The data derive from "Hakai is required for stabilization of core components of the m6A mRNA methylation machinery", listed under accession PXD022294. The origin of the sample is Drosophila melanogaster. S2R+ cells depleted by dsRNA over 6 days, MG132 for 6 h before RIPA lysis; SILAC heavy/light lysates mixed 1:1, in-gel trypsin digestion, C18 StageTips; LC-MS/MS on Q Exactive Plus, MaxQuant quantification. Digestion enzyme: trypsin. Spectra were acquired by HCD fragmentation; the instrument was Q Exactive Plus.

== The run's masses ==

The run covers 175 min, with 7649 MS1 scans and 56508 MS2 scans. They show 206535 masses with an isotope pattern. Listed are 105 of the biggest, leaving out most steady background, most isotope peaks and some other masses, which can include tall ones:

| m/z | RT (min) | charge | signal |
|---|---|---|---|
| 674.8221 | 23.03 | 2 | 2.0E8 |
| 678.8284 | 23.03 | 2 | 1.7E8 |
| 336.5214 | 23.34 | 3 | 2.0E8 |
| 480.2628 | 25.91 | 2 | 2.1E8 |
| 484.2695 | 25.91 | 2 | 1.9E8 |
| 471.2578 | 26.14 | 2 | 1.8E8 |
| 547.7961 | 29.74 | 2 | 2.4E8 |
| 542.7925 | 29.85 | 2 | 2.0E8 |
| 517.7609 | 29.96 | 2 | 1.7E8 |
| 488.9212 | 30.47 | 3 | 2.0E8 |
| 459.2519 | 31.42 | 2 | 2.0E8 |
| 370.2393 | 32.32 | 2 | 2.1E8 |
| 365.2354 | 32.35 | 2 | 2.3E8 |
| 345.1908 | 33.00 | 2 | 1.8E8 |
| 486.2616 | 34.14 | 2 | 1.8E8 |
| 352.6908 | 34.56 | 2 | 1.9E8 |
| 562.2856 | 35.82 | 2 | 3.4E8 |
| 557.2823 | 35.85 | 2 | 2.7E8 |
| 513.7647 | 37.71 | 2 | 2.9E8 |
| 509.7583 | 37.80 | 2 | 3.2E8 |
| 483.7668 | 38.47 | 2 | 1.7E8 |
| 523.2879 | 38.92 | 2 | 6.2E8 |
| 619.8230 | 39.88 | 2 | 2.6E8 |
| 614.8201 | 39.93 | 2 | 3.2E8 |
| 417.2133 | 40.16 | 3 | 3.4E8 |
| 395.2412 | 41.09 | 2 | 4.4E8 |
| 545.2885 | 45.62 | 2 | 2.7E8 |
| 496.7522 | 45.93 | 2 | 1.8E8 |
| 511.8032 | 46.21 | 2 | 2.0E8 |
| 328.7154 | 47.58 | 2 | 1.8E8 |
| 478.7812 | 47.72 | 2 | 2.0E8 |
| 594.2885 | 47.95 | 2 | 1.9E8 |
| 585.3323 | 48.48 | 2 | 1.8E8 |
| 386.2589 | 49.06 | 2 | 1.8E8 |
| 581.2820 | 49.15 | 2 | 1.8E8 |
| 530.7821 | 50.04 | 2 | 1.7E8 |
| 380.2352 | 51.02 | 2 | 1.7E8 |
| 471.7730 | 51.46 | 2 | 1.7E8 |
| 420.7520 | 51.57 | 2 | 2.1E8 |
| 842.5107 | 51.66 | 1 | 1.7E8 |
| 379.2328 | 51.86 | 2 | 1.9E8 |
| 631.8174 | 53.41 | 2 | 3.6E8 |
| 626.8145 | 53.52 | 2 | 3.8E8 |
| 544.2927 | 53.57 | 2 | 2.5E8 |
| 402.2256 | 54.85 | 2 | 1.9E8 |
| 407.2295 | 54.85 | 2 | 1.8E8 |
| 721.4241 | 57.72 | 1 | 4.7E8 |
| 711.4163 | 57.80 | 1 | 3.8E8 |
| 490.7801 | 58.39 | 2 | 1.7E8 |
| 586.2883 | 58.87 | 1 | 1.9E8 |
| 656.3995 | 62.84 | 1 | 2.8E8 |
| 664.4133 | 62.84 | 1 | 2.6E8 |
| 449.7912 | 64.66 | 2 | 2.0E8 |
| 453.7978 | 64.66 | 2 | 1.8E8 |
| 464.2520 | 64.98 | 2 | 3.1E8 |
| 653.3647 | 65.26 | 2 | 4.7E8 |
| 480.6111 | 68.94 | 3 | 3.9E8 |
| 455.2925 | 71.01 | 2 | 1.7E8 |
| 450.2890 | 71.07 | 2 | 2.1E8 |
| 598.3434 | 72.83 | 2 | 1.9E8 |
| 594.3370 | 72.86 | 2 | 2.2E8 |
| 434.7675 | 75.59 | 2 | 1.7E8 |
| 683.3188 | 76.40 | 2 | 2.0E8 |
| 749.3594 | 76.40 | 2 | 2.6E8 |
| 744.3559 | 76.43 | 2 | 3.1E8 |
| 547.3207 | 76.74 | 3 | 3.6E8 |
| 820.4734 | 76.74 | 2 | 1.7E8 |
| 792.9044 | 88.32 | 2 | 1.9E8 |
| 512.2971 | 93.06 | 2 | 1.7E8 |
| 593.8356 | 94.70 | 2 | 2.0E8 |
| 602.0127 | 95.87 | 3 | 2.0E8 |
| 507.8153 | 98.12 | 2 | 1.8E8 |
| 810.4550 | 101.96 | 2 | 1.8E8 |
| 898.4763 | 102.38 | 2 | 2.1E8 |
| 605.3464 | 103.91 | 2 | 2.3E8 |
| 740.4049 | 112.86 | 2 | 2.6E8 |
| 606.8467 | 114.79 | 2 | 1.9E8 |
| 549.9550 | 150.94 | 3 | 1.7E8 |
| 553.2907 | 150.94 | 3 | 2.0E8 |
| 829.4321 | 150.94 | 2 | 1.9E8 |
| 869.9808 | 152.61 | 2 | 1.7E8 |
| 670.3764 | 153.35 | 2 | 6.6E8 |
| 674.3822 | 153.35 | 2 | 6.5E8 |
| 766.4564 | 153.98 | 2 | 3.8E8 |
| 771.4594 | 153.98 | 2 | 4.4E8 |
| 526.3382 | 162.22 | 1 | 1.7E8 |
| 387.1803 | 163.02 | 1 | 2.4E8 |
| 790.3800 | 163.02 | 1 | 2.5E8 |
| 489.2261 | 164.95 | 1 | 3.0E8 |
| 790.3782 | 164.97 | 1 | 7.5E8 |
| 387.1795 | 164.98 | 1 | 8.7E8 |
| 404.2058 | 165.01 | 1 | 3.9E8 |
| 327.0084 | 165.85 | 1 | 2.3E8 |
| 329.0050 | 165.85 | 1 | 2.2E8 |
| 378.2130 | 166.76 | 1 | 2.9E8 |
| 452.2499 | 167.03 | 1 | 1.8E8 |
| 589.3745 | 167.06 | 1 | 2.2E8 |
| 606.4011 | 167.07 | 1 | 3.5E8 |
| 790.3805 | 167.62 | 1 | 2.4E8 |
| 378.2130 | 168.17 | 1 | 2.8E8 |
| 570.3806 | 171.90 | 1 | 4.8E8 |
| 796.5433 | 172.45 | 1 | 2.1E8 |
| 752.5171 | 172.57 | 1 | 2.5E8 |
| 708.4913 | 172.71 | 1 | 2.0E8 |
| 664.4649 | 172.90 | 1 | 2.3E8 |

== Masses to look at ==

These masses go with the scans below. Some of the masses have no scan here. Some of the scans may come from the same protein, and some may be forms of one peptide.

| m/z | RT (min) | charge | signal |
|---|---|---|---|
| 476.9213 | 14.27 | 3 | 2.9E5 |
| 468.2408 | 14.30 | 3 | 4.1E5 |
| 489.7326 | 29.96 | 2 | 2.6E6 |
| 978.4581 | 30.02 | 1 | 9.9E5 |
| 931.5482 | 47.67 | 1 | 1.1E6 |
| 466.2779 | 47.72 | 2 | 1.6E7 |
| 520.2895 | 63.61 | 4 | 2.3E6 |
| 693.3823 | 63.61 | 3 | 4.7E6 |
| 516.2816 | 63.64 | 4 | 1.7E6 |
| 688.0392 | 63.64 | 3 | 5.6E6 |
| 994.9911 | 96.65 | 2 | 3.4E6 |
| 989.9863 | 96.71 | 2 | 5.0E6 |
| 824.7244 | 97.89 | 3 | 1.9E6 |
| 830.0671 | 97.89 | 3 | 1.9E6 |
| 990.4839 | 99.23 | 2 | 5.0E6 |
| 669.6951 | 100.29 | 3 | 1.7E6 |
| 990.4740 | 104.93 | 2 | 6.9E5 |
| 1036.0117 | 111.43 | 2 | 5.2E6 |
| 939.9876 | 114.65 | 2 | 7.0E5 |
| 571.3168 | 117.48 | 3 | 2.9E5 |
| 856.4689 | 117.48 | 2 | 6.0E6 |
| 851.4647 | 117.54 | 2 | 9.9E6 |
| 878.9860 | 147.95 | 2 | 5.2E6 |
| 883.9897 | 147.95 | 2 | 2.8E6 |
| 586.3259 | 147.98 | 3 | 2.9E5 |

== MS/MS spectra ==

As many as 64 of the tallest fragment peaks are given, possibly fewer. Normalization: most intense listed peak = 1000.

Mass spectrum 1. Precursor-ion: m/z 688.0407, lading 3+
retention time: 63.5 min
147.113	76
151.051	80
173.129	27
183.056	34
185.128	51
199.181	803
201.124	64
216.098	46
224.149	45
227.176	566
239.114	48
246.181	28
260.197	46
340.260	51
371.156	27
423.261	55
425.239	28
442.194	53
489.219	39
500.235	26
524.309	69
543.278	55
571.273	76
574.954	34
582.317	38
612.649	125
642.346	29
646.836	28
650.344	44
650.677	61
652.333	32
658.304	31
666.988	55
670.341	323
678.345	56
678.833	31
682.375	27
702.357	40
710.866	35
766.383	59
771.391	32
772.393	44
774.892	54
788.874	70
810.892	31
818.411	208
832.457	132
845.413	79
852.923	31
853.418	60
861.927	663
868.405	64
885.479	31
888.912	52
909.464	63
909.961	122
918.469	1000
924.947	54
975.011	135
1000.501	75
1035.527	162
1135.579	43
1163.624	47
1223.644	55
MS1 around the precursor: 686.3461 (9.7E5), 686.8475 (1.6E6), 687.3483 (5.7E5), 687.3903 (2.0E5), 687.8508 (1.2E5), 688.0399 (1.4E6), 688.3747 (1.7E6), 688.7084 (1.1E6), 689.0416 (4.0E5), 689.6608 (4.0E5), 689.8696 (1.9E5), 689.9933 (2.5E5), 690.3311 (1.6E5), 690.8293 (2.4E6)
Ions assigned: 147.113: y1+ +K, 260.197: y2+ +L, 423.261: y3+ +Y, 524.309: y4+ +T, 1035.527: y8+, 1163.624: y9+ +K, 582.317: y9++, 646.836: y10++ +E, 710.866: y11++ +Q, 774.892: y12++ +Q, 818.411: y13++ +S, 861.927: y14++ +S, 574.954: y14+++, 918.469: y15++ +L, 612.649: y15+++, 975.011: y16++ +L, 650.344: y16+++, 227.176: b2+ +LL, 340.260: b3+ +L, 670.341: y5-NH3+, 702.357: y11-NH3++, 766.383: y12-NH3++, 852.923: y14-H2O++, 853.418: y14-NH3++, 909.464: y15-H2O++, 909.961: y15-NH3++, 199.181: a2+, 173.129: LS-CO internal, 201.124: LS internal, 216.098: SQ internal, 650.677: y16+++ isotope
Peptide: LLLSSQQEKPNHYTYLK [0.99]
From: RING finger protein unkempt (unk, Q86B79)

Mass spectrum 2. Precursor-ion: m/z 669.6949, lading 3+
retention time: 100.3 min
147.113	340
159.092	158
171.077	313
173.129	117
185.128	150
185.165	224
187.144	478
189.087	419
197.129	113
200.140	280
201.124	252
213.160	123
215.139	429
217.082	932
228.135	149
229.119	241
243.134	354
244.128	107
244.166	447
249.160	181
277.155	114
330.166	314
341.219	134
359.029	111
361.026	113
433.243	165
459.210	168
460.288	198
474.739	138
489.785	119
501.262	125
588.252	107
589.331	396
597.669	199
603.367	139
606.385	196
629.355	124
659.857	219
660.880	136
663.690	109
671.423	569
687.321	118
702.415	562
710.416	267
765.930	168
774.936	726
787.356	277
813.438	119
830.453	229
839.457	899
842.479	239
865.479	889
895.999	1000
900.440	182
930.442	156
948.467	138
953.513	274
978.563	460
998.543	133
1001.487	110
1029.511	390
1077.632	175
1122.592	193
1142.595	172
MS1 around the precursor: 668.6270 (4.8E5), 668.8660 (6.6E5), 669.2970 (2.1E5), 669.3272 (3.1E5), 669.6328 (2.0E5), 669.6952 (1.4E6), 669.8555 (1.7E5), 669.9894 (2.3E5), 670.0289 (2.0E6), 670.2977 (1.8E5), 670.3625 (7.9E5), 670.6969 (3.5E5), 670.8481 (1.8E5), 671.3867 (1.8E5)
Ions assigned: 147.113: y1+ +K, 460.288: y4+ +NAK, 589.331: y5+ +E, 702.415: y6+ +L, 865.479: y7+ +Y, 433.243: y7++, 978.563: y8+ +L, 489.785: y8++, 1077.632: y9+ +V, 603.367: y10++ +K, 660.880: y11++ +D, 710.416: y12++ +V, 774.936: y13++ +E, 839.457: y14++ +E, 895.999: y15++ +L, 597.669: y15+++, 953.513: y16++ +D, 217.082: b2+ +TD, 330.166: b3+ +L, 459.210: b4+ +E, 588.252: b5+ +E, 687.321: b6+ +V, 930.442: b8+ +DK, 1029.511: b9+ +V, 1142.595: b10+ +L, 765.930: y13-H2O++, 830.453: y14-H2O++, 189.087: a2+, 663.690: prec-H2O+++, 185.165: VL-CO internal, 200.140: AK internal, 201.124: DL-CO internal, 213.160: VL internal, 215.139: LE-CO internal, 229.119: DL internal, 243.134: LE internal, 244.128: DK internal, 249.160: LY-CO internal, 277.155: LY internal
Peptide: TDLEEVDKVLYLENAKK [0.99]
From: RING finger protein unkempt (unk, Q86B79)

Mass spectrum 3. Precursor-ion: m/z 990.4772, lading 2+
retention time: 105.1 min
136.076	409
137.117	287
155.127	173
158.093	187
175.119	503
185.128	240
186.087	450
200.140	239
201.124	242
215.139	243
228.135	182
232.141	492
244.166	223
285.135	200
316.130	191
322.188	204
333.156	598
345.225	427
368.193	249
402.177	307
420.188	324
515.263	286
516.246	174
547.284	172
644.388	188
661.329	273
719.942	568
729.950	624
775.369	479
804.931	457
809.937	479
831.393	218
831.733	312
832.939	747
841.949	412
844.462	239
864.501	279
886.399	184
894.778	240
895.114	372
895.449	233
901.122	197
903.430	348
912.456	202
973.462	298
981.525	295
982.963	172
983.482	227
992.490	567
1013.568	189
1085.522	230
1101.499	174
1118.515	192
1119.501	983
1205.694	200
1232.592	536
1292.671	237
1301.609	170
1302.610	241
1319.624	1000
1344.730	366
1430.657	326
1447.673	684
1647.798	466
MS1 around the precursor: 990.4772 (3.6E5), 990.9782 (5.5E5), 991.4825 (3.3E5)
Ions assigned: 175.119: y1+ +R, 232.141: y2+ +G, 345.225: y3+ +L, 547.284: y5+ +SD, 775.369: y7+ +NN, 903.430: y8+ +Q, 1119.501: y10+ +Q(deam)S, 1232.592: y11+ +L, 1447.673: y13+ +QS, 1647.798: y15+ +SL, 186.087: b2+ +NA, 333.156: b3+ +F, 420.188: b4+ +S, 661.329: b6+ +LQ, 1319.624: b12+, 886.399: y8-NH3+, 1101.499: y10-H2O+, 1430.657: y13-NH3+, 316.130: b3-NH3+, 402.177: b4-H2O+, 515.263: b5-H2O+, 516.246: b5-NH3+, 973.462: b9-NH3+, 1301.609: b12-H2O+, 158.093: a2+, 201.124: SL internal, 1302.610: b12-H2O+ isotope
Peptide: NAFSLQSLQ(deam)SQNNSDLGR [0.98]
From: RING finger protein unkempt (unk, Q86B79)

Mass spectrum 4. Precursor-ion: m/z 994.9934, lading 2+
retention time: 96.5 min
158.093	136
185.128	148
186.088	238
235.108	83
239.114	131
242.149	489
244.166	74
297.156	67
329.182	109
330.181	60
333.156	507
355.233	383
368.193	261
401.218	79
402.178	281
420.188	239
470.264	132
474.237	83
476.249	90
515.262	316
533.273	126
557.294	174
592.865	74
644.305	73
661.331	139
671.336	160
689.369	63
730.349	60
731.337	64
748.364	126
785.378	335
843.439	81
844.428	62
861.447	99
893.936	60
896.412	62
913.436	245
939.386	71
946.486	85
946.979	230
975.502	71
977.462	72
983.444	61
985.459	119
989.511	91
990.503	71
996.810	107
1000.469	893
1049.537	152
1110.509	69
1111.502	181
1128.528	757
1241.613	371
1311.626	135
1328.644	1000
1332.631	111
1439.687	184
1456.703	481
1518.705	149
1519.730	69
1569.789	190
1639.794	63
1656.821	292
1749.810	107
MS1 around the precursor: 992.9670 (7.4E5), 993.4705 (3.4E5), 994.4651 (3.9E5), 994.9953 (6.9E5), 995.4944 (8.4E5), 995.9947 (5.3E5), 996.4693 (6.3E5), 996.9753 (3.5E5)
Compared with scan 3, the neutral mass is about 9.03 Da heavier. Shared peaks include scan 3's b2+, b3+, b4+ and b6+. Moved by the same mass: that scan's y10+ to 1128.528, y11+ to 1241.613, y13+ to 1456.703, y15+ to 1656.821.
Ions assigned: 185.128: y1+ +R(+10), 242.149: y2+ +G, 355.233: y3+ +L, 470.264: y4+ +D, 557.294: y5+ +S, 671.336: y6+ +N, 785.378: y7+ +N, 913.436: y8+ +Q, 1000.469: y9+ +S, 1128.528: y10+ +Q, 1241.613: y11+ +L, 1328.644: y12+ +S, 1456.703: y13+ +Q, 1569.789: y14+ +L, 1656.821: y15+ +S, 186.088: b2+ +NA, 333.156: b3+ +F, 420.188: b4+ +S, 533.273: b5+ +L, 661.331: b6+ +Q, 748.364: b7+ +S, 861.447: b8+ +L, 989.511: b9+ +Q, 896.412: y8-NH3+, 983.444: y9-NH3+, 1110.509: y10-H2O+, 1111.502: y10-NH3+, 1311.626: y12-NH3+, 1439.687: y13-NH3+, 1639.794: y15-NH3+, 893.936: y16-NH3++, 402.178: b4-H2O+, 515.262: b5-H2O+, 644.305: b6-NH3+, 730.349: b7-H2O+, 731.337: b7-NH3+, 843.439: b8-H2O+, 844.428: b8-NH3+, 158.093: a2+, 235.108: FS internal, 329.182: SLQ internal, 476.249: FSLQ internal
Peptide: NAFSLQSLQSQNNSDLGR(+10) [0.99]
From: RING finger protein unkempt (unk, Q86B79)

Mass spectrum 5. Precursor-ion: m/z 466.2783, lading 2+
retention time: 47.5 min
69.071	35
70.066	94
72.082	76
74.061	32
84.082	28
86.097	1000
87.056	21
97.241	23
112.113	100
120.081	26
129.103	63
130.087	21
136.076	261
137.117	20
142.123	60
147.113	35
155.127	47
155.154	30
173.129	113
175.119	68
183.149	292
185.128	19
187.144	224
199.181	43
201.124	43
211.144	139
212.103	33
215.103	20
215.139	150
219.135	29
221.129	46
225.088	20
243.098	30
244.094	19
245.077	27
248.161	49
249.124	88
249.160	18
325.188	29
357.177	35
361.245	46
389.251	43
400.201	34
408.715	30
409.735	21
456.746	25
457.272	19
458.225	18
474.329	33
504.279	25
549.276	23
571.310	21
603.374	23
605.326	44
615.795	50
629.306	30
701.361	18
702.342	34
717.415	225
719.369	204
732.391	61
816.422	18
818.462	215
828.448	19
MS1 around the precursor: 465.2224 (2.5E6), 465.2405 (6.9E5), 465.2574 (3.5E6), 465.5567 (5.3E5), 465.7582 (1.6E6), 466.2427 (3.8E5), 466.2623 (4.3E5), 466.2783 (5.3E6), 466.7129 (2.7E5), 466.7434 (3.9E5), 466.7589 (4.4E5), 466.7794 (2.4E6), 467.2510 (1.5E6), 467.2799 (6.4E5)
Ions assigned: 147.113: y1+ +K, 248.161: y2+ +T, 361.245: y3+ +L, 474.329: y4+ +L, 603.374: y5+ +E, 717.415: y6+ +N, 818.462: y7+ +T, 409.735: y7++, 215.139: b2+ +IT, 458.225: b4+ +NE, 571.310: b5+ +L, 129.103: y1-H2O+, 130.087: y1-NH3+, 187.144: a2+, 457.272: prec-H2O++, 244.094: NE internal, 357.177: NEL internal, 74.061: imm(T), 84.082: imm(K-NH3), 86.097: imm(L/I), 87.056: imm(N)
Peptide: ITNELLTK [0.99]
From: RING finger protein unkempt (unk, Q86B79)

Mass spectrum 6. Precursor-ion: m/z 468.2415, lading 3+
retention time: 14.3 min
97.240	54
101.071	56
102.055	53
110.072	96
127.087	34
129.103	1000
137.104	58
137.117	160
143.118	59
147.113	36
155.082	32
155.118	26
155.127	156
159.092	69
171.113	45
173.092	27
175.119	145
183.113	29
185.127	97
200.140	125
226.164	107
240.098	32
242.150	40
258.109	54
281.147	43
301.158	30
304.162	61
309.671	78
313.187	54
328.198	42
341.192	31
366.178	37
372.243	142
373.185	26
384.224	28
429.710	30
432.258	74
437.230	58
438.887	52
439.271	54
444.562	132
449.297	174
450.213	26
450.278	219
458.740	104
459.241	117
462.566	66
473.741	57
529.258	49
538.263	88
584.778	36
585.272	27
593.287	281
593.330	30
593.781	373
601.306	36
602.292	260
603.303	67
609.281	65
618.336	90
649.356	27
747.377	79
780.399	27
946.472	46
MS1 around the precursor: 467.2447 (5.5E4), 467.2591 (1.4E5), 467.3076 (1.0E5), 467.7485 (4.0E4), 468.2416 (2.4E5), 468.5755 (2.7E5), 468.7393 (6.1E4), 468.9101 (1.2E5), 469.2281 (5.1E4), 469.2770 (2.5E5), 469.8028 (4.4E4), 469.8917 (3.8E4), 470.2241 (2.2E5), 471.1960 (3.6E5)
Ions assigned: 175.119: y1+ +R, 304.162: y2+ +E, 432.258: y3+ +K, 618.336: y4+ +W, 309.671: y4++, 747.377: y5+ +E, 946.472: y7+ +AQ, 473.741: y7++, 538.263: y8++ +E, 602.292: y9++ +Q, 444.562: y10+++ +K, 200.140: b2+ +AK, 328.198: b3+ +Q, 601.306: y4-NH3+, 301.158: y4-NH3++, 429.710: y6-NH3++, 529.258: y8-H2O++, 593.287: y9-H2O++, 593.781: y9-NH3++, 183.113: b2-NH3+, 462.566: prec-NH3+++, 101.071: imm(Q), 102.055: imm(E), 159.092: imm(W)
Peptide: AKQEAQEWKER [0.99]
From: RING finger protein unkempt (unk, Q86B79)

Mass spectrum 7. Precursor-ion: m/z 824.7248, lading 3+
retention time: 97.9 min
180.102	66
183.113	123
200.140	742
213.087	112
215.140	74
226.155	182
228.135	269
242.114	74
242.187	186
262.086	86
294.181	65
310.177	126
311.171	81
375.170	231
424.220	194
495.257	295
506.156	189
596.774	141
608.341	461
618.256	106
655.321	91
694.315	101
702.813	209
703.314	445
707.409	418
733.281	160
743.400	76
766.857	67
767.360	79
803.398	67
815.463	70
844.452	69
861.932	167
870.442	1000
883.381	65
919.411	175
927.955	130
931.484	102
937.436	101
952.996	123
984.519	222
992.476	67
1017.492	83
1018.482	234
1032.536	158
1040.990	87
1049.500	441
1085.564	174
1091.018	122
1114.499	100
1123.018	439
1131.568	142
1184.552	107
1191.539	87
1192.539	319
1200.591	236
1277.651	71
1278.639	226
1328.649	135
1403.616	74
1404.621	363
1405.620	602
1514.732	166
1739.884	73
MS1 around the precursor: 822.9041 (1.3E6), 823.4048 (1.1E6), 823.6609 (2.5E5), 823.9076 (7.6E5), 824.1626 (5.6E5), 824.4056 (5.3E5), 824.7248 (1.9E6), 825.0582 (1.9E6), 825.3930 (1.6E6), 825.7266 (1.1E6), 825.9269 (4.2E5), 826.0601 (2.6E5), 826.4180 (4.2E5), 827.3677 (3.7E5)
Ions assigned: 310.177: y2+ +YK, 424.220: y3+ +N, 495.257: y4+ +A, 608.341: y5+ +L, 707.409: y6+ +V, 984.519: y8+ +NY, 1085.564: y9+ +T, 1200.591: y10+ +D, 1328.649: y11+ +Q, 1514.732: y12+ +W, 1739.884: y14+ +PK, 870.442: y14++, 927.955: y15++ +D, 992.476: y16++ +E, 1049.500: y17++ +N, 1123.018: y18++ +M(ox), 228.135: b2+ +NL, 375.170: b3+ +M(ox), 618.256: b5+ +NE, 733.281: b6+ +D, 883.381: b14++, 861.932: y14-NH3++, 1040.990: y17-NH3++, 1091.018: y18-CH4SO++, 1114.499: y18-NH3++, 311.171: b3-CH4SO+, 200.140: a2+, 213.087: DP internal, 226.155: PK internal, 262.086: M(ox)N internal, 506.156: M(ox)NED internal, 655.321: PKWQD internal
Peptide: NLM(ox)NEDPKWQDTNYVLANYK [0.99]
From: RING finger protein unkempt (unk, Q86B79)

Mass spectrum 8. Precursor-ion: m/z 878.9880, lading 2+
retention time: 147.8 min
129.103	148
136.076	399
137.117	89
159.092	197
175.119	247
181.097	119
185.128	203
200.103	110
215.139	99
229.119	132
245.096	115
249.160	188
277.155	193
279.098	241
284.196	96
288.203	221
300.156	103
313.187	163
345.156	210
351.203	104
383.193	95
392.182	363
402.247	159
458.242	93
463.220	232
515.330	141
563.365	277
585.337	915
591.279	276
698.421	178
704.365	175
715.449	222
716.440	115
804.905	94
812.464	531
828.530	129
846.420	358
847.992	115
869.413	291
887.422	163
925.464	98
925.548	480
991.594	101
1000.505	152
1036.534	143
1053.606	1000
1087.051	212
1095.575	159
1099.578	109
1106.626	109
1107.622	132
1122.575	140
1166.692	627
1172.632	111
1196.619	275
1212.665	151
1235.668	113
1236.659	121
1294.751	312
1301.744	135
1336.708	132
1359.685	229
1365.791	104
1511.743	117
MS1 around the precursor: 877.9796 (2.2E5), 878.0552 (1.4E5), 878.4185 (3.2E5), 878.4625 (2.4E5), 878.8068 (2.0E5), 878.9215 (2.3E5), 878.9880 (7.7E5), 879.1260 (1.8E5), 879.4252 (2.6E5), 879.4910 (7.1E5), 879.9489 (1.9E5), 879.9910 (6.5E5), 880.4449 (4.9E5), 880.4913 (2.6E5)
Ions assigned: 175.119: y1+ +R, 288.203: y2+ +L, 585.337: y5+ +PAE, 698.421: y6+ +L, 812.464: y7+ +N, 925.548: y8+ +L, 1053.606: y9+ +Q, 1166.692: y10+ +I, 1294.751: y11+ +Q, 1365.791: y12+ +A, 279.098: b2+ +YD, 392.182: b3+ +L, 463.220: b4+ +A, 591.279: b5+ +Q, 704.365: b6+ +I, 1172.632: b10+, 185.128: LA internal, 200.103: AQ internal, 229.119: DL internal, 300.156: DLA internal, 313.187: LAQ internal, 136.076: imm(Y)
Peptide: YDLAQIQLNLPAELR [0.99]
From: RING finger protein unkempt (unk, Q86B79)

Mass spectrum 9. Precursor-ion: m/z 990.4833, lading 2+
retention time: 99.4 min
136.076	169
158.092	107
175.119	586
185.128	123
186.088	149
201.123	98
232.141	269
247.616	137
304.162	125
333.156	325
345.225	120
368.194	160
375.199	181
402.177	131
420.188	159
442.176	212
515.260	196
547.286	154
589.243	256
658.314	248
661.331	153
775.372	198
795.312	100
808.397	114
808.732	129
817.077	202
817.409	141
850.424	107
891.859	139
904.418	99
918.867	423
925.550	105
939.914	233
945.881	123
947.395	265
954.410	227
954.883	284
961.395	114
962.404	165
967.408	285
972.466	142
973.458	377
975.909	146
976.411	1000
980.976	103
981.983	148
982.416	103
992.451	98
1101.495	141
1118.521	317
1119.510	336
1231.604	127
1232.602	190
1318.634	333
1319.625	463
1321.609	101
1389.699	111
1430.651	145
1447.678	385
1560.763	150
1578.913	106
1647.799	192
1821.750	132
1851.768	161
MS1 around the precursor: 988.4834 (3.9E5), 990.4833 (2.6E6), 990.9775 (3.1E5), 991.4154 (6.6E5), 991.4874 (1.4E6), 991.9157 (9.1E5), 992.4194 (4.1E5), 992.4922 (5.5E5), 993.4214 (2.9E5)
The same precursor as scan 3, but 6 min earlier. A modification may sit on another residue here, which would move the fragments between the two sites. Recurring here: that scan's y1+, y2+, y3+, y5+, y7+, y10+, y13+ and y15+.
Ions assigned: 175.119: y1+ +R, 232.141: y2+ +G, 345.225: y3+ +L, 547.286: y5+ +SD, 775.372: y7+ +NN, 904.418: y8+ +Q(deam), 1119.510: y10+ +QS, 1447.678: y13+ +QSL, 1560.763: y14+ +L, 1647.799: y15+ +S, 186.088: b2+ +NA, 333.156: b3+ +F, 420.188: b4+ +S, 661.331: b6+ +LQ, 1319.625: b12+, 1101.495: y10-H2O+, 1430.651: y13-NH3+, 402.177: b4-H2O+, 515.260: b5-H2O+, 158.092: a2+
Peptide: NAFSLQSLQSQ(deam)NNSDLGR [0.65] or NAFSLQ(deam)SLQSQNNSDLGR [0.10] or NAFSLQSLQ(deam)SQNNSDLGR [0.05]
Too few site-determining ions to place the modification firmly.
From: RING finger protein unkempt (unk, Q86B79)

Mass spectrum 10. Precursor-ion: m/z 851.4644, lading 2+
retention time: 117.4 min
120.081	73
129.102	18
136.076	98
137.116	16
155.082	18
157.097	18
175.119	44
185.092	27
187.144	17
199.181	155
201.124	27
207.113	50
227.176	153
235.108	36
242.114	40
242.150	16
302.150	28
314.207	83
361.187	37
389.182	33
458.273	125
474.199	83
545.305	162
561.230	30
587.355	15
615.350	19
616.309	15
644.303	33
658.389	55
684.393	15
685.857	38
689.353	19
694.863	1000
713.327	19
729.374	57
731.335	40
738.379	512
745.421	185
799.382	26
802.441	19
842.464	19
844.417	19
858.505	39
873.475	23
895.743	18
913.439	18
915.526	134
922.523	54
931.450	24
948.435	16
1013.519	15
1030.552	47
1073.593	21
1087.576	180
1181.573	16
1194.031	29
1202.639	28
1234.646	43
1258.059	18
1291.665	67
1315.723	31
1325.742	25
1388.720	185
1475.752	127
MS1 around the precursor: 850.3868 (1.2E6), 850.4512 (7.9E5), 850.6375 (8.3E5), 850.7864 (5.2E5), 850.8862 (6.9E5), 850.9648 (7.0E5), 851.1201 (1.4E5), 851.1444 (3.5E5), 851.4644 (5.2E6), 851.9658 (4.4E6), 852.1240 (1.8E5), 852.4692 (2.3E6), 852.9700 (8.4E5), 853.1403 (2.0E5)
Ions assigned: 175.119: y1+ +R, 458.273: y4+ +PSV, 545.305: y5+ +S, 658.389: y6+ +I, 745.421: y7+ +S, 858.505: y8+ +L, 915.526: y9+ +G, 1030.552: y10+ +D, 1087.576: y11+ +G, 1234.646: y12+ +F, 1291.665: y13+ +G, 1388.720: y14+ +P, 694.863: y14++, 1475.752: y15+ +S, 738.379: y15++, 227.176: b2+ +II, 314.207: b3+ +S, 615.350: b6+ +PGF, 844.417: b9+ +GDG, 1013.519: y10-NH3+, 685.857: y14-H2O++, 729.374: y15-H2O++, 199.181: a2+, 587.355: a6+, 842.464: prec-H2O++, 155.082: PG internal, 157.097: SP-CO internal, 185.092: SP internal, 201.124: IS internal, 242.114: SPG internal, 302.150: PGF internal, 389.182: SPGF internal, 474.199: PGFGD internal, 120.081: imm(F)
Peptide: IISPGFGDGLSISPSVR [0.99]
From: RING finger protein unkempt (unk, Q86B79)

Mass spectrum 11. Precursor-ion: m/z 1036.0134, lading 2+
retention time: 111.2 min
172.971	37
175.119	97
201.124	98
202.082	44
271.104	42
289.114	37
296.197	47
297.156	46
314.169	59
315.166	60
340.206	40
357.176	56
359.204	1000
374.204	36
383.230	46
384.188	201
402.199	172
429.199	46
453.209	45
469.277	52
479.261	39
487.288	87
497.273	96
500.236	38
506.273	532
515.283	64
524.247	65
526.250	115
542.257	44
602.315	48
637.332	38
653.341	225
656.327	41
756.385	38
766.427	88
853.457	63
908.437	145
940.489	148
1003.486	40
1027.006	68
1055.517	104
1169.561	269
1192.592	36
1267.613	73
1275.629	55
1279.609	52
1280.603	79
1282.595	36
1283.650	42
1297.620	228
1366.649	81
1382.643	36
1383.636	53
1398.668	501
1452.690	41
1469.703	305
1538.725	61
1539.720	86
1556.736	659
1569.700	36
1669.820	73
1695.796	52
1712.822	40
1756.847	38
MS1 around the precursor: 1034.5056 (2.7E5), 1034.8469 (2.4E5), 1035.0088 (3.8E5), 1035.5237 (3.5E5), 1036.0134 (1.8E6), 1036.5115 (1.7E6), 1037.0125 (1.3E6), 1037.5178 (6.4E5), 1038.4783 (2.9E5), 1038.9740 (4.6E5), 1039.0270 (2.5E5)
Ions assigned: 175.119: y1+ +R, 359.204: y3+ +PS, 506.273: y4+ +F, 653.341: y5+ +F, 766.427: y6+ +L, 853.457: y7+ +S, 940.489: y8+ +S, 1055.517: y9+ +D, 1169.561: y10+ +N, 1297.620: y11+ +Q, 1398.668: y12+ +T, 1469.703: y13+ +A, 1556.736: y14+ +S, 1669.820: y15+ +L, 1756.847: y16+ +S, 201.124: b2+ +LS, 315.166: b3+ +N, 402.199: b4+ +S, 515.283: b5+ +L, 602.315: b6+ +S, 1712.822: b16+, 1279.609: y11-H2O+, 1280.603: y11-NH3+, 1452.690: y13-NH3+, 1538.725: y14-H2O+, 1539.720: y14-NH3+, 297.156: b3-H2O+, 384.188: b4-H2O+, 497.273: b5-H2O+, 656.327: b7-NH3+, 756.385: b8-H2O+, 1695.796: b16-NH3+, 374.204: a4+, 487.288: a5+, 1027.006: prec-H2O++, 202.082: SN internal, 271.104: SNS-H2O internal, 289.114: SNS internal
Peptide: LSNSLSATQNDSSLFFPSR [0.99]
From: RING finger protein unkempt (unk, Q86B79)

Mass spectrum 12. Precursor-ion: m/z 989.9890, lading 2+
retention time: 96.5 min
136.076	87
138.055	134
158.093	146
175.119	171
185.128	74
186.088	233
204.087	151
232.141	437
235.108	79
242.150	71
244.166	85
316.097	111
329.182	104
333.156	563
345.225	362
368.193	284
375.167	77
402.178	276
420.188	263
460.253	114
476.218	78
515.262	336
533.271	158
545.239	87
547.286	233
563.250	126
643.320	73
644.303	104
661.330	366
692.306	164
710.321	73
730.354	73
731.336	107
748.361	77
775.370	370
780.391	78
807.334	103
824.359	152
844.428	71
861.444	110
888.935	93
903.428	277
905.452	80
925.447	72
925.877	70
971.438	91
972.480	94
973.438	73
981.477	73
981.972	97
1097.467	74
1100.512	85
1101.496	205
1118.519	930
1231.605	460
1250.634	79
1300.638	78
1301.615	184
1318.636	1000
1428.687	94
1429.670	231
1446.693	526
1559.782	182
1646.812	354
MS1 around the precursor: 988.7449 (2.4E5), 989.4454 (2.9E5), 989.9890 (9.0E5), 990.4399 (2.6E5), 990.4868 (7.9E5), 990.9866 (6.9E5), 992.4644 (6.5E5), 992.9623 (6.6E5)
Against scan 3, the neutral mass is about 0.98 Da lighter. Shared peaks include scan 3's b4+, b6+, y1+, y2+, y3+, y5+, y7+ and y8+. Moved by the same mass: that scan's b12+ to 1318.636, y10+ to 1118.519, y11+ to 1231.605, y13+ to 1446.693, y15+ to 1646.812.
Ions assigned: 175.119: y1+ +R, 232.141: y2+ +G, 345.225: y3+ +L, 460.253: y4+ +D, 547.286: y5+ +S, 775.370: y7+ +NN, 903.428: y8+ +Q, 1118.519: y10+ +QS, 1231.605: y11+ +L, 1446.693: y13+ +QS, 1559.782: y14+ +L, 780.391: y14++, 1646.812: y15+ +S, 186.088: b2+ +NA, 333.156: b3+ +F, 420.188: b4+ +S, 533.271: b5+ +L, 661.330: b6+ +Q, 748.361: b7+ +S, 861.444: b8+ +L, 1318.636: b12+, 973.438: y9-NH3+, 1100.512: y10-H2O+, 1101.496: y10-NH3+, 1428.687: y13-H2O+, 1429.670: y13-NH3+, 888.935: y16-NH3++, 402.178: b4-H2O+, 515.262: b5-H2O+, 643.320: b6-H2O+, 644.303: b6-NH3+, 730.354: b7-H2O+, 731.336: b7-NH3+, 844.428: b8-NH3+, 972.480: b9-NH3+, 1300.638: b12-H2O+, 1301.615: b12-NH3+, 158.093: a2+, 981.477: prec-NH3++, 235.108: FS internal, 242.150: LQ internal, 329.182: SLQ internal, 981.972: prec-NH3++ isotope
Peptide: NAFSLQSLQSQNNSDLGR [0.99]
From: RING finger protein unkempt (unk, Q86B79)

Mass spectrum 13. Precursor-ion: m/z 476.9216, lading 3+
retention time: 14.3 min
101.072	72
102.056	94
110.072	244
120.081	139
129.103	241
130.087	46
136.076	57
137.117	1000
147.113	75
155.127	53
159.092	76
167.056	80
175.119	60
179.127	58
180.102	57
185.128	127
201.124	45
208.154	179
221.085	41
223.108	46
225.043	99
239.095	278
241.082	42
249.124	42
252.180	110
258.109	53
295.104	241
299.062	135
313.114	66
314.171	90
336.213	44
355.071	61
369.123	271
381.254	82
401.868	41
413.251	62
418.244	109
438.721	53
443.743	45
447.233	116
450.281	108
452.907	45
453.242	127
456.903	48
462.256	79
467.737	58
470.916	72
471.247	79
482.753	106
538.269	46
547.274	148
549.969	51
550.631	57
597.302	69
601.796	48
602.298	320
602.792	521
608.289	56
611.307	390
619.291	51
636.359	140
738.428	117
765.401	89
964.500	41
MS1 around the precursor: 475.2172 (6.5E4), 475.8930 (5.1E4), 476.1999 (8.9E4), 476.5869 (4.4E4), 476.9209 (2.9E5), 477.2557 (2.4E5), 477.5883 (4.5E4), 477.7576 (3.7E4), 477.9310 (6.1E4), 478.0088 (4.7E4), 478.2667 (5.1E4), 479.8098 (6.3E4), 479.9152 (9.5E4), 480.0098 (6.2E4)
Ions assigned: 185.128: y1+ +R(+10), 314.171: y2+ +E, 450.281: y3+ +K(+8), 636.359: y4+ +W, 765.401: y5+ +E, 447.233: y6++ +Q, 964.500: y7+ +A, 482.753: y7++, 547.274: y8++ +E, 611.307: y9++ +Q, 453.242: y10+++ +K(+8), 208.154: b2+ +AK(+8), 336.213: b3+ +Q, 438.721: y6-NH3++, 538.269: y8-H2O++, 602.298: y9-H2O++, 602.792: y9-NH3++, 470.916: prec-H2O+++, 471.247: prec-NH3+++, 101.072: imm(Q), 102.056: imm(E), 159.092: imm(W)
Peptide: AK(+8)QEAQEWK(+8)ER(+10) [0.99]
From: RING finger protein unkempt (unk, Q86B79)

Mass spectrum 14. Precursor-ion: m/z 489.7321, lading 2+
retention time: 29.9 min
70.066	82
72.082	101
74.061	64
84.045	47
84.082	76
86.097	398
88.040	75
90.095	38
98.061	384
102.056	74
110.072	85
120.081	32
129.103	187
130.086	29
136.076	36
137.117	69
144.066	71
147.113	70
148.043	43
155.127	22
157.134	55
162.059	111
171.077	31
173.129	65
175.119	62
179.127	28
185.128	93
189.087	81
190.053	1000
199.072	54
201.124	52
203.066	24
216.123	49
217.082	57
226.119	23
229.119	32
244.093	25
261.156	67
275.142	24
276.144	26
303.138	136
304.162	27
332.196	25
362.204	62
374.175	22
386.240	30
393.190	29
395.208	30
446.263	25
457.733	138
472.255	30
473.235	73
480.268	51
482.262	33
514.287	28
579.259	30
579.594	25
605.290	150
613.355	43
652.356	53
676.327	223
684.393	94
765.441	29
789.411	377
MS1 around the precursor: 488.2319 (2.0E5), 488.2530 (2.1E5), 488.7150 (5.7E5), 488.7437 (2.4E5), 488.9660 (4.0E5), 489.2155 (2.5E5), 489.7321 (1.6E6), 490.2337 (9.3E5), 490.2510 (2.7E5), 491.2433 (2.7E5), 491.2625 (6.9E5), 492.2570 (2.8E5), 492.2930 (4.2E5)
Ions assigned: 147.113: y1+ +K, 261.156: y2+ +N, 362.204: y3+ +T, 605.290: y5+ +NE, 676.327: y6+ +A, 789.411: y7+ +L, 395.208: y7++, 190.053: b1+ +(ac)-M(ox), 303.138: b2+ +L, 374.175: b3+ +A, 129.103: y1-H2O+, 130.086: y1-NH3+, 473.235: y4-H2O+, 162.059: a1+, 275.142: a2+, 457.733: prec-CH4SO++, 157.134: LA-CO internal, 185.128: LA internal, 244.093: NE internal, 74.061: imm(T), 84.045: imm(E-H2O), 84.082: imm(K-NH3), 86.097: imm(L/I), 102.056: imm(E)
Peptide: (ac)-M(ox)LANETNK [0.99]
From: RING finger protein unkempt (unk, Q86B79)

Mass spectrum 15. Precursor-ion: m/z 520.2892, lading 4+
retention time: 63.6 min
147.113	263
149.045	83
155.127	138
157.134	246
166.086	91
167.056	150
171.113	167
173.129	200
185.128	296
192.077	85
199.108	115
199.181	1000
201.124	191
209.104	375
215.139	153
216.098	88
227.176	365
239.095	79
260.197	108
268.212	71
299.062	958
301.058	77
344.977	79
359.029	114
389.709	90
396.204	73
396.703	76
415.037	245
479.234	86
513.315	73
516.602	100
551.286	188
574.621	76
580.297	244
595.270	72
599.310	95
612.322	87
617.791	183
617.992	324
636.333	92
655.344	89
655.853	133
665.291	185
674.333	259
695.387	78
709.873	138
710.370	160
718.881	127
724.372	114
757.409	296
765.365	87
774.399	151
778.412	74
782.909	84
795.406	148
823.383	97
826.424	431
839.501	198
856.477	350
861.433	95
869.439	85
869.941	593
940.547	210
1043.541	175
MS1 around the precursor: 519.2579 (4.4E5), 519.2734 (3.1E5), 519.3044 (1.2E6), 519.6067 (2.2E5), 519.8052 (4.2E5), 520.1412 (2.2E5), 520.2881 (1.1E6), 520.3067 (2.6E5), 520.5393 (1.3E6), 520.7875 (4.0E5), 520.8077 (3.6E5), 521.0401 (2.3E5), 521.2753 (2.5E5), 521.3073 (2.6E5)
Against scan 1, the neutral mass is about 16.03 Da heavier. The peaks in common include scan 1's b2+. Shifted by that mass, divided by the ion's charge: that scan's y11++ to 718.881, y12++ to 782.909, y13++ to 826.424, y14++ to 869.941, y14+++ to 580.297.
Ions assigned: 155.127: y1+ +K(+8), 268.212: y2+ +L, 695.387: y5+ +YTY, 1043.541: y8+ +PNH, 718.881: y11++ +QEK(+8), 782.909: y12++ +Q, 826.424: y13++ +S, 551.286: y13+++, 869.941: y14++ +S, 580.297: y14+++, 617.992: y15+++ +L, 227.176: b2+ +LL, 709.873: y11-H2O++, 710.370: y11-NH3++, 774.399: y12-NH3++, 861.433: y14-NH3++, 199.181: a2+
Peptide: LLLSSQQEK(+8)PNHYTYLK(+8) [0.99]
From: RING finger protein unkempt (unk, Q86B79)

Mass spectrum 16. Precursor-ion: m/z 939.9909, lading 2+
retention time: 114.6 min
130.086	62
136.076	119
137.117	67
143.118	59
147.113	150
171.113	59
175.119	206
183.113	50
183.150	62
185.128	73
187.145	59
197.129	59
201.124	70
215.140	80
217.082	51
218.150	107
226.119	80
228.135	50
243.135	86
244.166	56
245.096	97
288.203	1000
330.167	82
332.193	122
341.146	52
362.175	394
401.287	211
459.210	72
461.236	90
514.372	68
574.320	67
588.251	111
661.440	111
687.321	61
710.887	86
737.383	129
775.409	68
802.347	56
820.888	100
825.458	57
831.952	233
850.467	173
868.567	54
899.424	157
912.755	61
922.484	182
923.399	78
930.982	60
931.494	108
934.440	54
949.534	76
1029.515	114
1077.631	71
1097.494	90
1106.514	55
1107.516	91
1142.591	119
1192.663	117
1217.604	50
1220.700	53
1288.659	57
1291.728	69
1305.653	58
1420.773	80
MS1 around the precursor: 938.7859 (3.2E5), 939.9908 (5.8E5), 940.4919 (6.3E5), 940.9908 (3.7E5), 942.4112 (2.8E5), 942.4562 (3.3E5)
Against scan 2, the neutral mass is about 128.10 Da lighter. The peaks in common include scan 2's b2+, b3+, b4+, b5+, b6+, b9+, b10+ and y1+. Moved by the same mass: scan 2's b8+ to 802.347 (b7+ here), y4+ to 332.193 (y3+ here), y5+ to 461.236 (y4+ here), y6+ to 574.320 (y5+ here), y7+ to 737.383 (y6+ here).
Ions assigned: 147.113: y1+ +K, 218.150: y2+ +A, 332.193: y3+ +N, 461.236: y4+ +E, 574.320: y5+ +L, 737.383: y6+ +Y, 850.467: y7+ +L, 949.534: y8+ +V, 1077.631: y9+ +K, 1192.663: y10+ +D, 1291.728: y11+ +V, 1420.773: y12+ +E, 710.887: y12++, 775.409: y13++ +E, 831.952: y14++ +L, 217.082: b2+ +TD, 330.167: b3+ +L, 459.210: b4+ +E, 588.251: b5+ +E, 687.321: b6+ +V, 802.347: b7+ +D, 1029.515: b9+ +KV, 1142.591: b10+ +L, 1305.653: b11+ +Y, 130.086: y1-NH3+, 201.124: y2-NH3+, 930.982: prec-H2O++, 136.076: imm(Y)
Peptide: TDLEEVDKVLYLENAK [0.99]
From: RING finger protein unkempt (unk, Q86B79)

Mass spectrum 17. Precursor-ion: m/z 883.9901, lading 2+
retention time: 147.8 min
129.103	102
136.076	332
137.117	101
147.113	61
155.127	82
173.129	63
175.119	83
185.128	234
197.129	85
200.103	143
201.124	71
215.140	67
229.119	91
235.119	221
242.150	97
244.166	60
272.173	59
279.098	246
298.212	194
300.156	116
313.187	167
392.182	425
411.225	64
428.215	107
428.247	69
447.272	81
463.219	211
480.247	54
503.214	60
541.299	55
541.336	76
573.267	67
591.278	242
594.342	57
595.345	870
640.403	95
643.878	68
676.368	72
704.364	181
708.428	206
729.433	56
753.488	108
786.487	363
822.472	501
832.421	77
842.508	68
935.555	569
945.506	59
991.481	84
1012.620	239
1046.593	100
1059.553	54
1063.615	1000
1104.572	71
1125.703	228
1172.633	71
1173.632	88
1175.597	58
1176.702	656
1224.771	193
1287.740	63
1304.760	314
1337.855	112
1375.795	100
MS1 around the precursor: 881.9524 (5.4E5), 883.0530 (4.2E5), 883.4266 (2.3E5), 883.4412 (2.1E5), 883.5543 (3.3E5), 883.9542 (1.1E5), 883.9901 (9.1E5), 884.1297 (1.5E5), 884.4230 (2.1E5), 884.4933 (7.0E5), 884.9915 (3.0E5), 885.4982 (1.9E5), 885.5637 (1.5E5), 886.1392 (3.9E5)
Compared with scan 8, the neutral mass is about 10.00 Da heavier. Recurring here: scan 8's b2+, b3+, b4+, b5+, b6+ and b10+. Shifted by that mass: that scan's y1+ to 185.128, y2+ to 298.212, y5+ to 595.345, y6+ to 708.428, y7+ to 822.472.
Ions assigned: 185.128: y1+ +R(+10), 298.212: y2+ +L, 595.345: y5+ +PAE, 708.428: y6+ +L, 822.472: y7+ +N, 935.555: y8+ +L, 1063.615: y9+ +Q, 1176.702: y10+ +I, 1304.760: y11+ +Q, 1375.795: y12+ +A, 279.098: b2+ +YD, 392.182: b3+ +L, 463.219: b4+ +A, 591.278: b5+ +Q, 704.364: b6+ +I, 832.421: b7+ +Q, 945.506: b8+ +L, 1059.553: b9+ +N, 1172.633: b10+ +L, 1046.593: y9-NH3+, 1287.740: y11-NH3+, 643.878: y11-H2O++, 573.267: b5-H2O+, 676.368: a6+, 200.103: AQ internal, 201.124: DL-CO internal, 229.119: DL internal, 242.150: QI internal, 300.156: DLA internal, 313.187: LAQ internal, 411.225: LPAE internal, 428.215: DLAQ internal, 136.076: imm(Y), 1173.632: b10+ isotope
Peptide: YDLAQIQLNLPAELR(+10) [0.99]
From: RING finger protein unkempt (unk, Q86B79)

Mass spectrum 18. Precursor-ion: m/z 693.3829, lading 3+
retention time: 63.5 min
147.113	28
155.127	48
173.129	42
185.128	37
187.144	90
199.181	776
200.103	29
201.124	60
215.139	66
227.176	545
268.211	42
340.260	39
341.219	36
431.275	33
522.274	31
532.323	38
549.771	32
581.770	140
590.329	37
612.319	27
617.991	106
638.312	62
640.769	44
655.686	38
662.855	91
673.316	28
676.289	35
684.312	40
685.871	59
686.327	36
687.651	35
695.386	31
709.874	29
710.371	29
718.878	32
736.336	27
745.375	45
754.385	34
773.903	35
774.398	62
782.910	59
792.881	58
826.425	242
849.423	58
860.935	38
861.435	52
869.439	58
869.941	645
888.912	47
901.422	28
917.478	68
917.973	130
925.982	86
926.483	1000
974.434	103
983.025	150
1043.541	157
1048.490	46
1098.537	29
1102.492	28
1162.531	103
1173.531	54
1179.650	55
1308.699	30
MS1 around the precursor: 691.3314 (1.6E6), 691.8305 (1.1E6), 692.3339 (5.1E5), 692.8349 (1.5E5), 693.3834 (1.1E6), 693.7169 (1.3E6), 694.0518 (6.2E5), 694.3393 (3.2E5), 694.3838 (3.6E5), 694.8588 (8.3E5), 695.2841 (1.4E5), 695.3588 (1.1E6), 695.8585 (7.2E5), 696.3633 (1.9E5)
The same neutral mass as scan 15, in a different charge state and at about the same time. The peaks in common include that scan's y2+, y5+, y8+, y11++, y12++, y13++, y14++ and y15+++.
Ions assigned: 155.127: y1+ +K(+8), 268.211: y2+ +L, 431.275: y3+ +Y, 532.323: y4+ +T, 695.386: y5+ +Y, 1043.541: y8+ +PNH, 522.274: y8++, 1179.650: y9+ +K(+8), 590.329: y9++, 1308.699: y10+ +E, 718.878: y11++ +Q, 782.910: y12++ +Q, 826.425: y13++ +S, 869.941: y14++ +S, 926.483: y15++ +L, 617.991: y15+++, 983.025: y16++ +L, 655.686: y16+++, 227.176: b2+ +LL, 340.260: b3+ +L, 773.903: b13++, 709.874: y11-H2O++, 710.371: y11-NH3++, 774.398: y12-NH3++, 860.935: y14-H2O++, 861.435: y14-NH3++, 917.478: y15-H2O++, 917.973: y15-NH3++, 199.181: a2+, 173.129: LS-CO internal, 201.124: LS internal
Peptide: LLLSSQQEK(+8)PNHYTYLK(+8) [0.99]
From: RING finger protein unkempt (unk, Q86B79)

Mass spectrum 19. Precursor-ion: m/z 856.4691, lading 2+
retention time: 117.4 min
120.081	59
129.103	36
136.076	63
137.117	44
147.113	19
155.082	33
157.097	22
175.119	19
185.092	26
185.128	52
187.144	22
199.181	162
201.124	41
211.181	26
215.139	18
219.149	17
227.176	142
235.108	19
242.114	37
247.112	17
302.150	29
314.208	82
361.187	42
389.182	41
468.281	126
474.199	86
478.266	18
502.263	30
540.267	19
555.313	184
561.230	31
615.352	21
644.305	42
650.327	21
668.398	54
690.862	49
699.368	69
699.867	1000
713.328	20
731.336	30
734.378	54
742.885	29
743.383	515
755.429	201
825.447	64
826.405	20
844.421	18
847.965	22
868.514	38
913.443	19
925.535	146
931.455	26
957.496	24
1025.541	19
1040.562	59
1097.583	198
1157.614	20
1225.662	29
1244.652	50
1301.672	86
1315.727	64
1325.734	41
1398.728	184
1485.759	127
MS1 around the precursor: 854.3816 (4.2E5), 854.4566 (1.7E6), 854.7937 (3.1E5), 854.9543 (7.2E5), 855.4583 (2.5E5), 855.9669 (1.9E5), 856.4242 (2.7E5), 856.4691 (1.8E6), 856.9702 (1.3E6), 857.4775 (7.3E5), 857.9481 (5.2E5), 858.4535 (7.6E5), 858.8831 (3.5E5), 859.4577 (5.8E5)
Against scan 10, this peptide measures about 10.01 Da heavier. The peaks in common include scan 10's b2+, b3+, b6+ and b9+. Moved by the same mass: scan 10's y1+ to 185.128, y5+ to 555.313, y6+ to 668.398, y7+ to 755.429, y8+ to 868.514.
Ions assigned: 185.128: y1+ +R(+10), 555.313: y5+, 668.398: y6+ +I, 755.429: y7+ +S, 868.514: y8+ +L, 925.535: y9+ +G, 1040.562: y10+ +D, 1097.583: y11+ +G, 1301.672: y13+ +GF, 1398.728: y14+ +P, 699.867: y14++, 1485.759: y15+ +S, 743.383: y15++, 227.176: b2+ +II, 314.208: b3+ +S, 468.281: b5+ +PG, 615.352: b6+ +F, 844.421: b9+ +GDG, 957.496: b10+ +L, 1157.614: b12+ +SI, 1244.652: b13+ +S, 690.862: y14-H2O++, 734.378: y15-H2O++, 826.405: b9-H2O+, 199.181: a2+, 155.082: PG internal, 157.097: SP-CO internal, 185.092: SP internal, 201.124: IS internal, 242.114: SPG internal, 302.150: PGF internal, 389.182: SPGF internal, 474.199: PGFGD internal, 120.081: imm(F)
Peptide: IISPGFGDGLSISPSVR(+10) [0.99]
From: RING finger protein unkempt (unk, Q86B79)

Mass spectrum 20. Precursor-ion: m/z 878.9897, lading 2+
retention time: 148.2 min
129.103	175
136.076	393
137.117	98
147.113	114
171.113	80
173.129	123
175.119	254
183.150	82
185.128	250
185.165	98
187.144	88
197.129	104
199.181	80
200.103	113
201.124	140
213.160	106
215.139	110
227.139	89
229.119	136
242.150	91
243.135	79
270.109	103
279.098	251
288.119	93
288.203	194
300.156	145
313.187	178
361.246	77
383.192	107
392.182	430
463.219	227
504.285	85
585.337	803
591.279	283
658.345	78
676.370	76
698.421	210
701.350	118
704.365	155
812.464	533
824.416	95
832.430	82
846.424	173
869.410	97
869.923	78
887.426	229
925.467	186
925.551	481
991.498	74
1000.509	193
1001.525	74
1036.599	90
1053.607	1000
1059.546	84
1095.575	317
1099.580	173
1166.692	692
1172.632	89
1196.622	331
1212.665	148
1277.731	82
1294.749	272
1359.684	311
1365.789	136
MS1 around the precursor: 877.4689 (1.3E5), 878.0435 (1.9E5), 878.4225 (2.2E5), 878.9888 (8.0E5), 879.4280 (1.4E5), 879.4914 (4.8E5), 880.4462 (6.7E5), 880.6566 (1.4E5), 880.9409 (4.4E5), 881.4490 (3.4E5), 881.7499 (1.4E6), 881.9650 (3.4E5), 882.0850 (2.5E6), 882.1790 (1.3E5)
Same precursor as scan 8 and at about the same time. Shared peaks include scan 8's y5+, y6+, y7+, y8+, y9+, y10+, y11+ and y12+.
Ions assigned: 175.119: y1+ +R, 288.203: y2+ +L, 585.337: y5+ +PAE, 698.421: y6+ +L, 812.464: y7+ +N, 925.551: y8+ +L, 1053.607: y9+ +Q, 1166.692: y10+ +I, 1294.749: y11+ +Q, 1365.789: y12+ +A, 279.098: b2+ +YD, 392.182: b3+ +L, 463.219: b4+ +A, 591.279: b5+ +Q, 704.365: b6+ +I, 832.430: b7+ +Q, 1059.546: b9+ +LN, 1172.632: b10+ +L, 1277.731: y11-NH3+, 676.370: a6+, 185.128: LA internal, 200.103: AQ internal, 201.124: DL-CO internal, 215.139: EL-CO internal, 229.119: DL internal, 242.150: QI internal, 243.135: EL internal, 300.156: DLA internal, 313.187: LAQ internal, 136.076: imm(Y)
Peptide: YDLAQIQLNLPAELR [0.99]
From: RING finger protein unkempt (unk, Q86B79)

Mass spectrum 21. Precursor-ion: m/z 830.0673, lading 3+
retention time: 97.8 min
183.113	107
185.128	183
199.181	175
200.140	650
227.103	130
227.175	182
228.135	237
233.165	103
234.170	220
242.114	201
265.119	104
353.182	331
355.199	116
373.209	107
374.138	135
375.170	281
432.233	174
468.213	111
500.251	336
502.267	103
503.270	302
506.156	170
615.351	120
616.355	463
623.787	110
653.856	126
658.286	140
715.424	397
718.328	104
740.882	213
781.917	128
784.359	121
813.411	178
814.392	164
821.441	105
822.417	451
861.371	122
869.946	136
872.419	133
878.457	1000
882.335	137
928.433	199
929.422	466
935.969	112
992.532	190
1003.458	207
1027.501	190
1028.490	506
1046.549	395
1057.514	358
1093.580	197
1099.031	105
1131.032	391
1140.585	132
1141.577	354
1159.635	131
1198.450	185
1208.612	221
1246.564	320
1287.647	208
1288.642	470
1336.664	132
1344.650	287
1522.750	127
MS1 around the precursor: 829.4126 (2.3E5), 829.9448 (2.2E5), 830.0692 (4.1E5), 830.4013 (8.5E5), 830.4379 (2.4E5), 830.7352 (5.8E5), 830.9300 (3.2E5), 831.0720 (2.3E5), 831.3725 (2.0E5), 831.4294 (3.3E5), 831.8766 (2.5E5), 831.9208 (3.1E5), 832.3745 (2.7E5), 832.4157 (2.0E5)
Compared with scan 7, the neutral mass is about 16.03 Da heavier. Shared peaks include that scan's b2+ and b3+. Shifted by that mass, divided by the ion's charge: that scan's y14++ to 878.457, y15++ to 935.969, y17++ to 1057.514, y18++ to 1131.032.
Ions assigned: 432.233: y3+ +NYK(+8), 503.270: y4+ +A, 616.355: y5+ +L, 715.424: y6+ +V, 992.532: y8+ +NY, 1093.580: y9+ +T, 1208.612: y10+ +D, 1336.664: y11+ +Q, 1522.750: y12+ +W, 878.457: y14++ +PK(+8), 935.969: y15++ +D, 1057.514: y17++ +NE, 1131.032: y18++ +M(ox), 228.135: b2+ +NL, 375.170: b3+ +M(ox), 869.946: y14-NH3++, 1099.031: y18-CH4SO++, 200.140: a2+, 506.156: M(ox)NED internal
Peptide: NLM(ox)NEDPK(+8)WQDTNYVLANYK(+8) [0.99]
From: RING finger protein unkempt (unk, Q86B79)

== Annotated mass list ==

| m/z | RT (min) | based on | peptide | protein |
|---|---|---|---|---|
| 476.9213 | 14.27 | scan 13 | AK(+8)QEAQEWK(+8)ER(+10) | unk |
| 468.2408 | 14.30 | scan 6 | AKQEAQEWKER | unk |
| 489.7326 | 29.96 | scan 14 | (ac)-M(ox)LANETNK | unk |
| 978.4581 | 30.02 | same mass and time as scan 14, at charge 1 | (ac)-M(ox)LANETNK | unk |
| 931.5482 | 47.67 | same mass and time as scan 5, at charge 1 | ITNELLTK | unk |
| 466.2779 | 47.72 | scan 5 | ITNELLTK | unk |
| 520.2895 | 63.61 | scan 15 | LLLSSQQEK(+8)PNHYTYLK(+8) | unk |
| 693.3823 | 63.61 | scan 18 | LLLSSQQEK(+8)PNHYTYLK(+8) | unk |
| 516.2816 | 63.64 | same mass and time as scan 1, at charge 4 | LLLSSQQEKPNHYTYLK | unk |
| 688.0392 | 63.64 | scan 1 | LLLSSQQEKPNHYTYLK | unk |
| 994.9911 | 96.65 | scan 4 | NAFSLQSLQSQNNSDLGR(+10) | unk |
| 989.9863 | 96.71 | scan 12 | NAFSLQSLQSQNNSDLGR | unk |
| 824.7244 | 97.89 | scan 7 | NLM(ox)NEDPKWQDTNYVLANYK | unk |
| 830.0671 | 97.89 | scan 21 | NLM(ox)NEDPK(+8)WQDTNYVLANYK(+8) | unk |
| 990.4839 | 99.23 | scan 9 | NAFSLQSLQSQ(deam)NNSDLGR (site uncertain) | unk |
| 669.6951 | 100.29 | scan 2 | TDLEEVDKVLYLENAKK | unk |
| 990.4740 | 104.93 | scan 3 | NAFSLQSLQ(deam)SQNNSDLGR | unk |
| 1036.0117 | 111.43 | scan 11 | LSNSLSATQNDSSLFFPSR | unk |
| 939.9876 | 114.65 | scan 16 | TDLEEVDKVLYLENAK | unk |
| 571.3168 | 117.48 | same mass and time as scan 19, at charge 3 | IISPGFGDGLSISPSVR(+10) | unk |
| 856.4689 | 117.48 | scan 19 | IISPGFGDGLSISPSVR(+10) | unk |
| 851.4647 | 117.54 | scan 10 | IISPGFGDGLSISPSVR | unk |
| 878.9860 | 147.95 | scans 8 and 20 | YDLAQIQLNLPAELR | unk |
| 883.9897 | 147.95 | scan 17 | YDLAQIQLNLPAELR(+10) | unk |
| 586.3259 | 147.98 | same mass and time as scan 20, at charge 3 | YDLAQIQLNLPAELR | unk |

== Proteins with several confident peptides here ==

- Scans 1, 2, 3, 4, 5, 6, 7, 8, 9, 10, 11, 12, 13, 14, 15, 16, 17, 18, 19, 20 and 21: 11 peptides of RING finger protein unkempt (unk, Q86B79). These scans cover residues 1-25, 177-196, 380-415, 445-470, 498-523 and 539-555 of its 599 residues.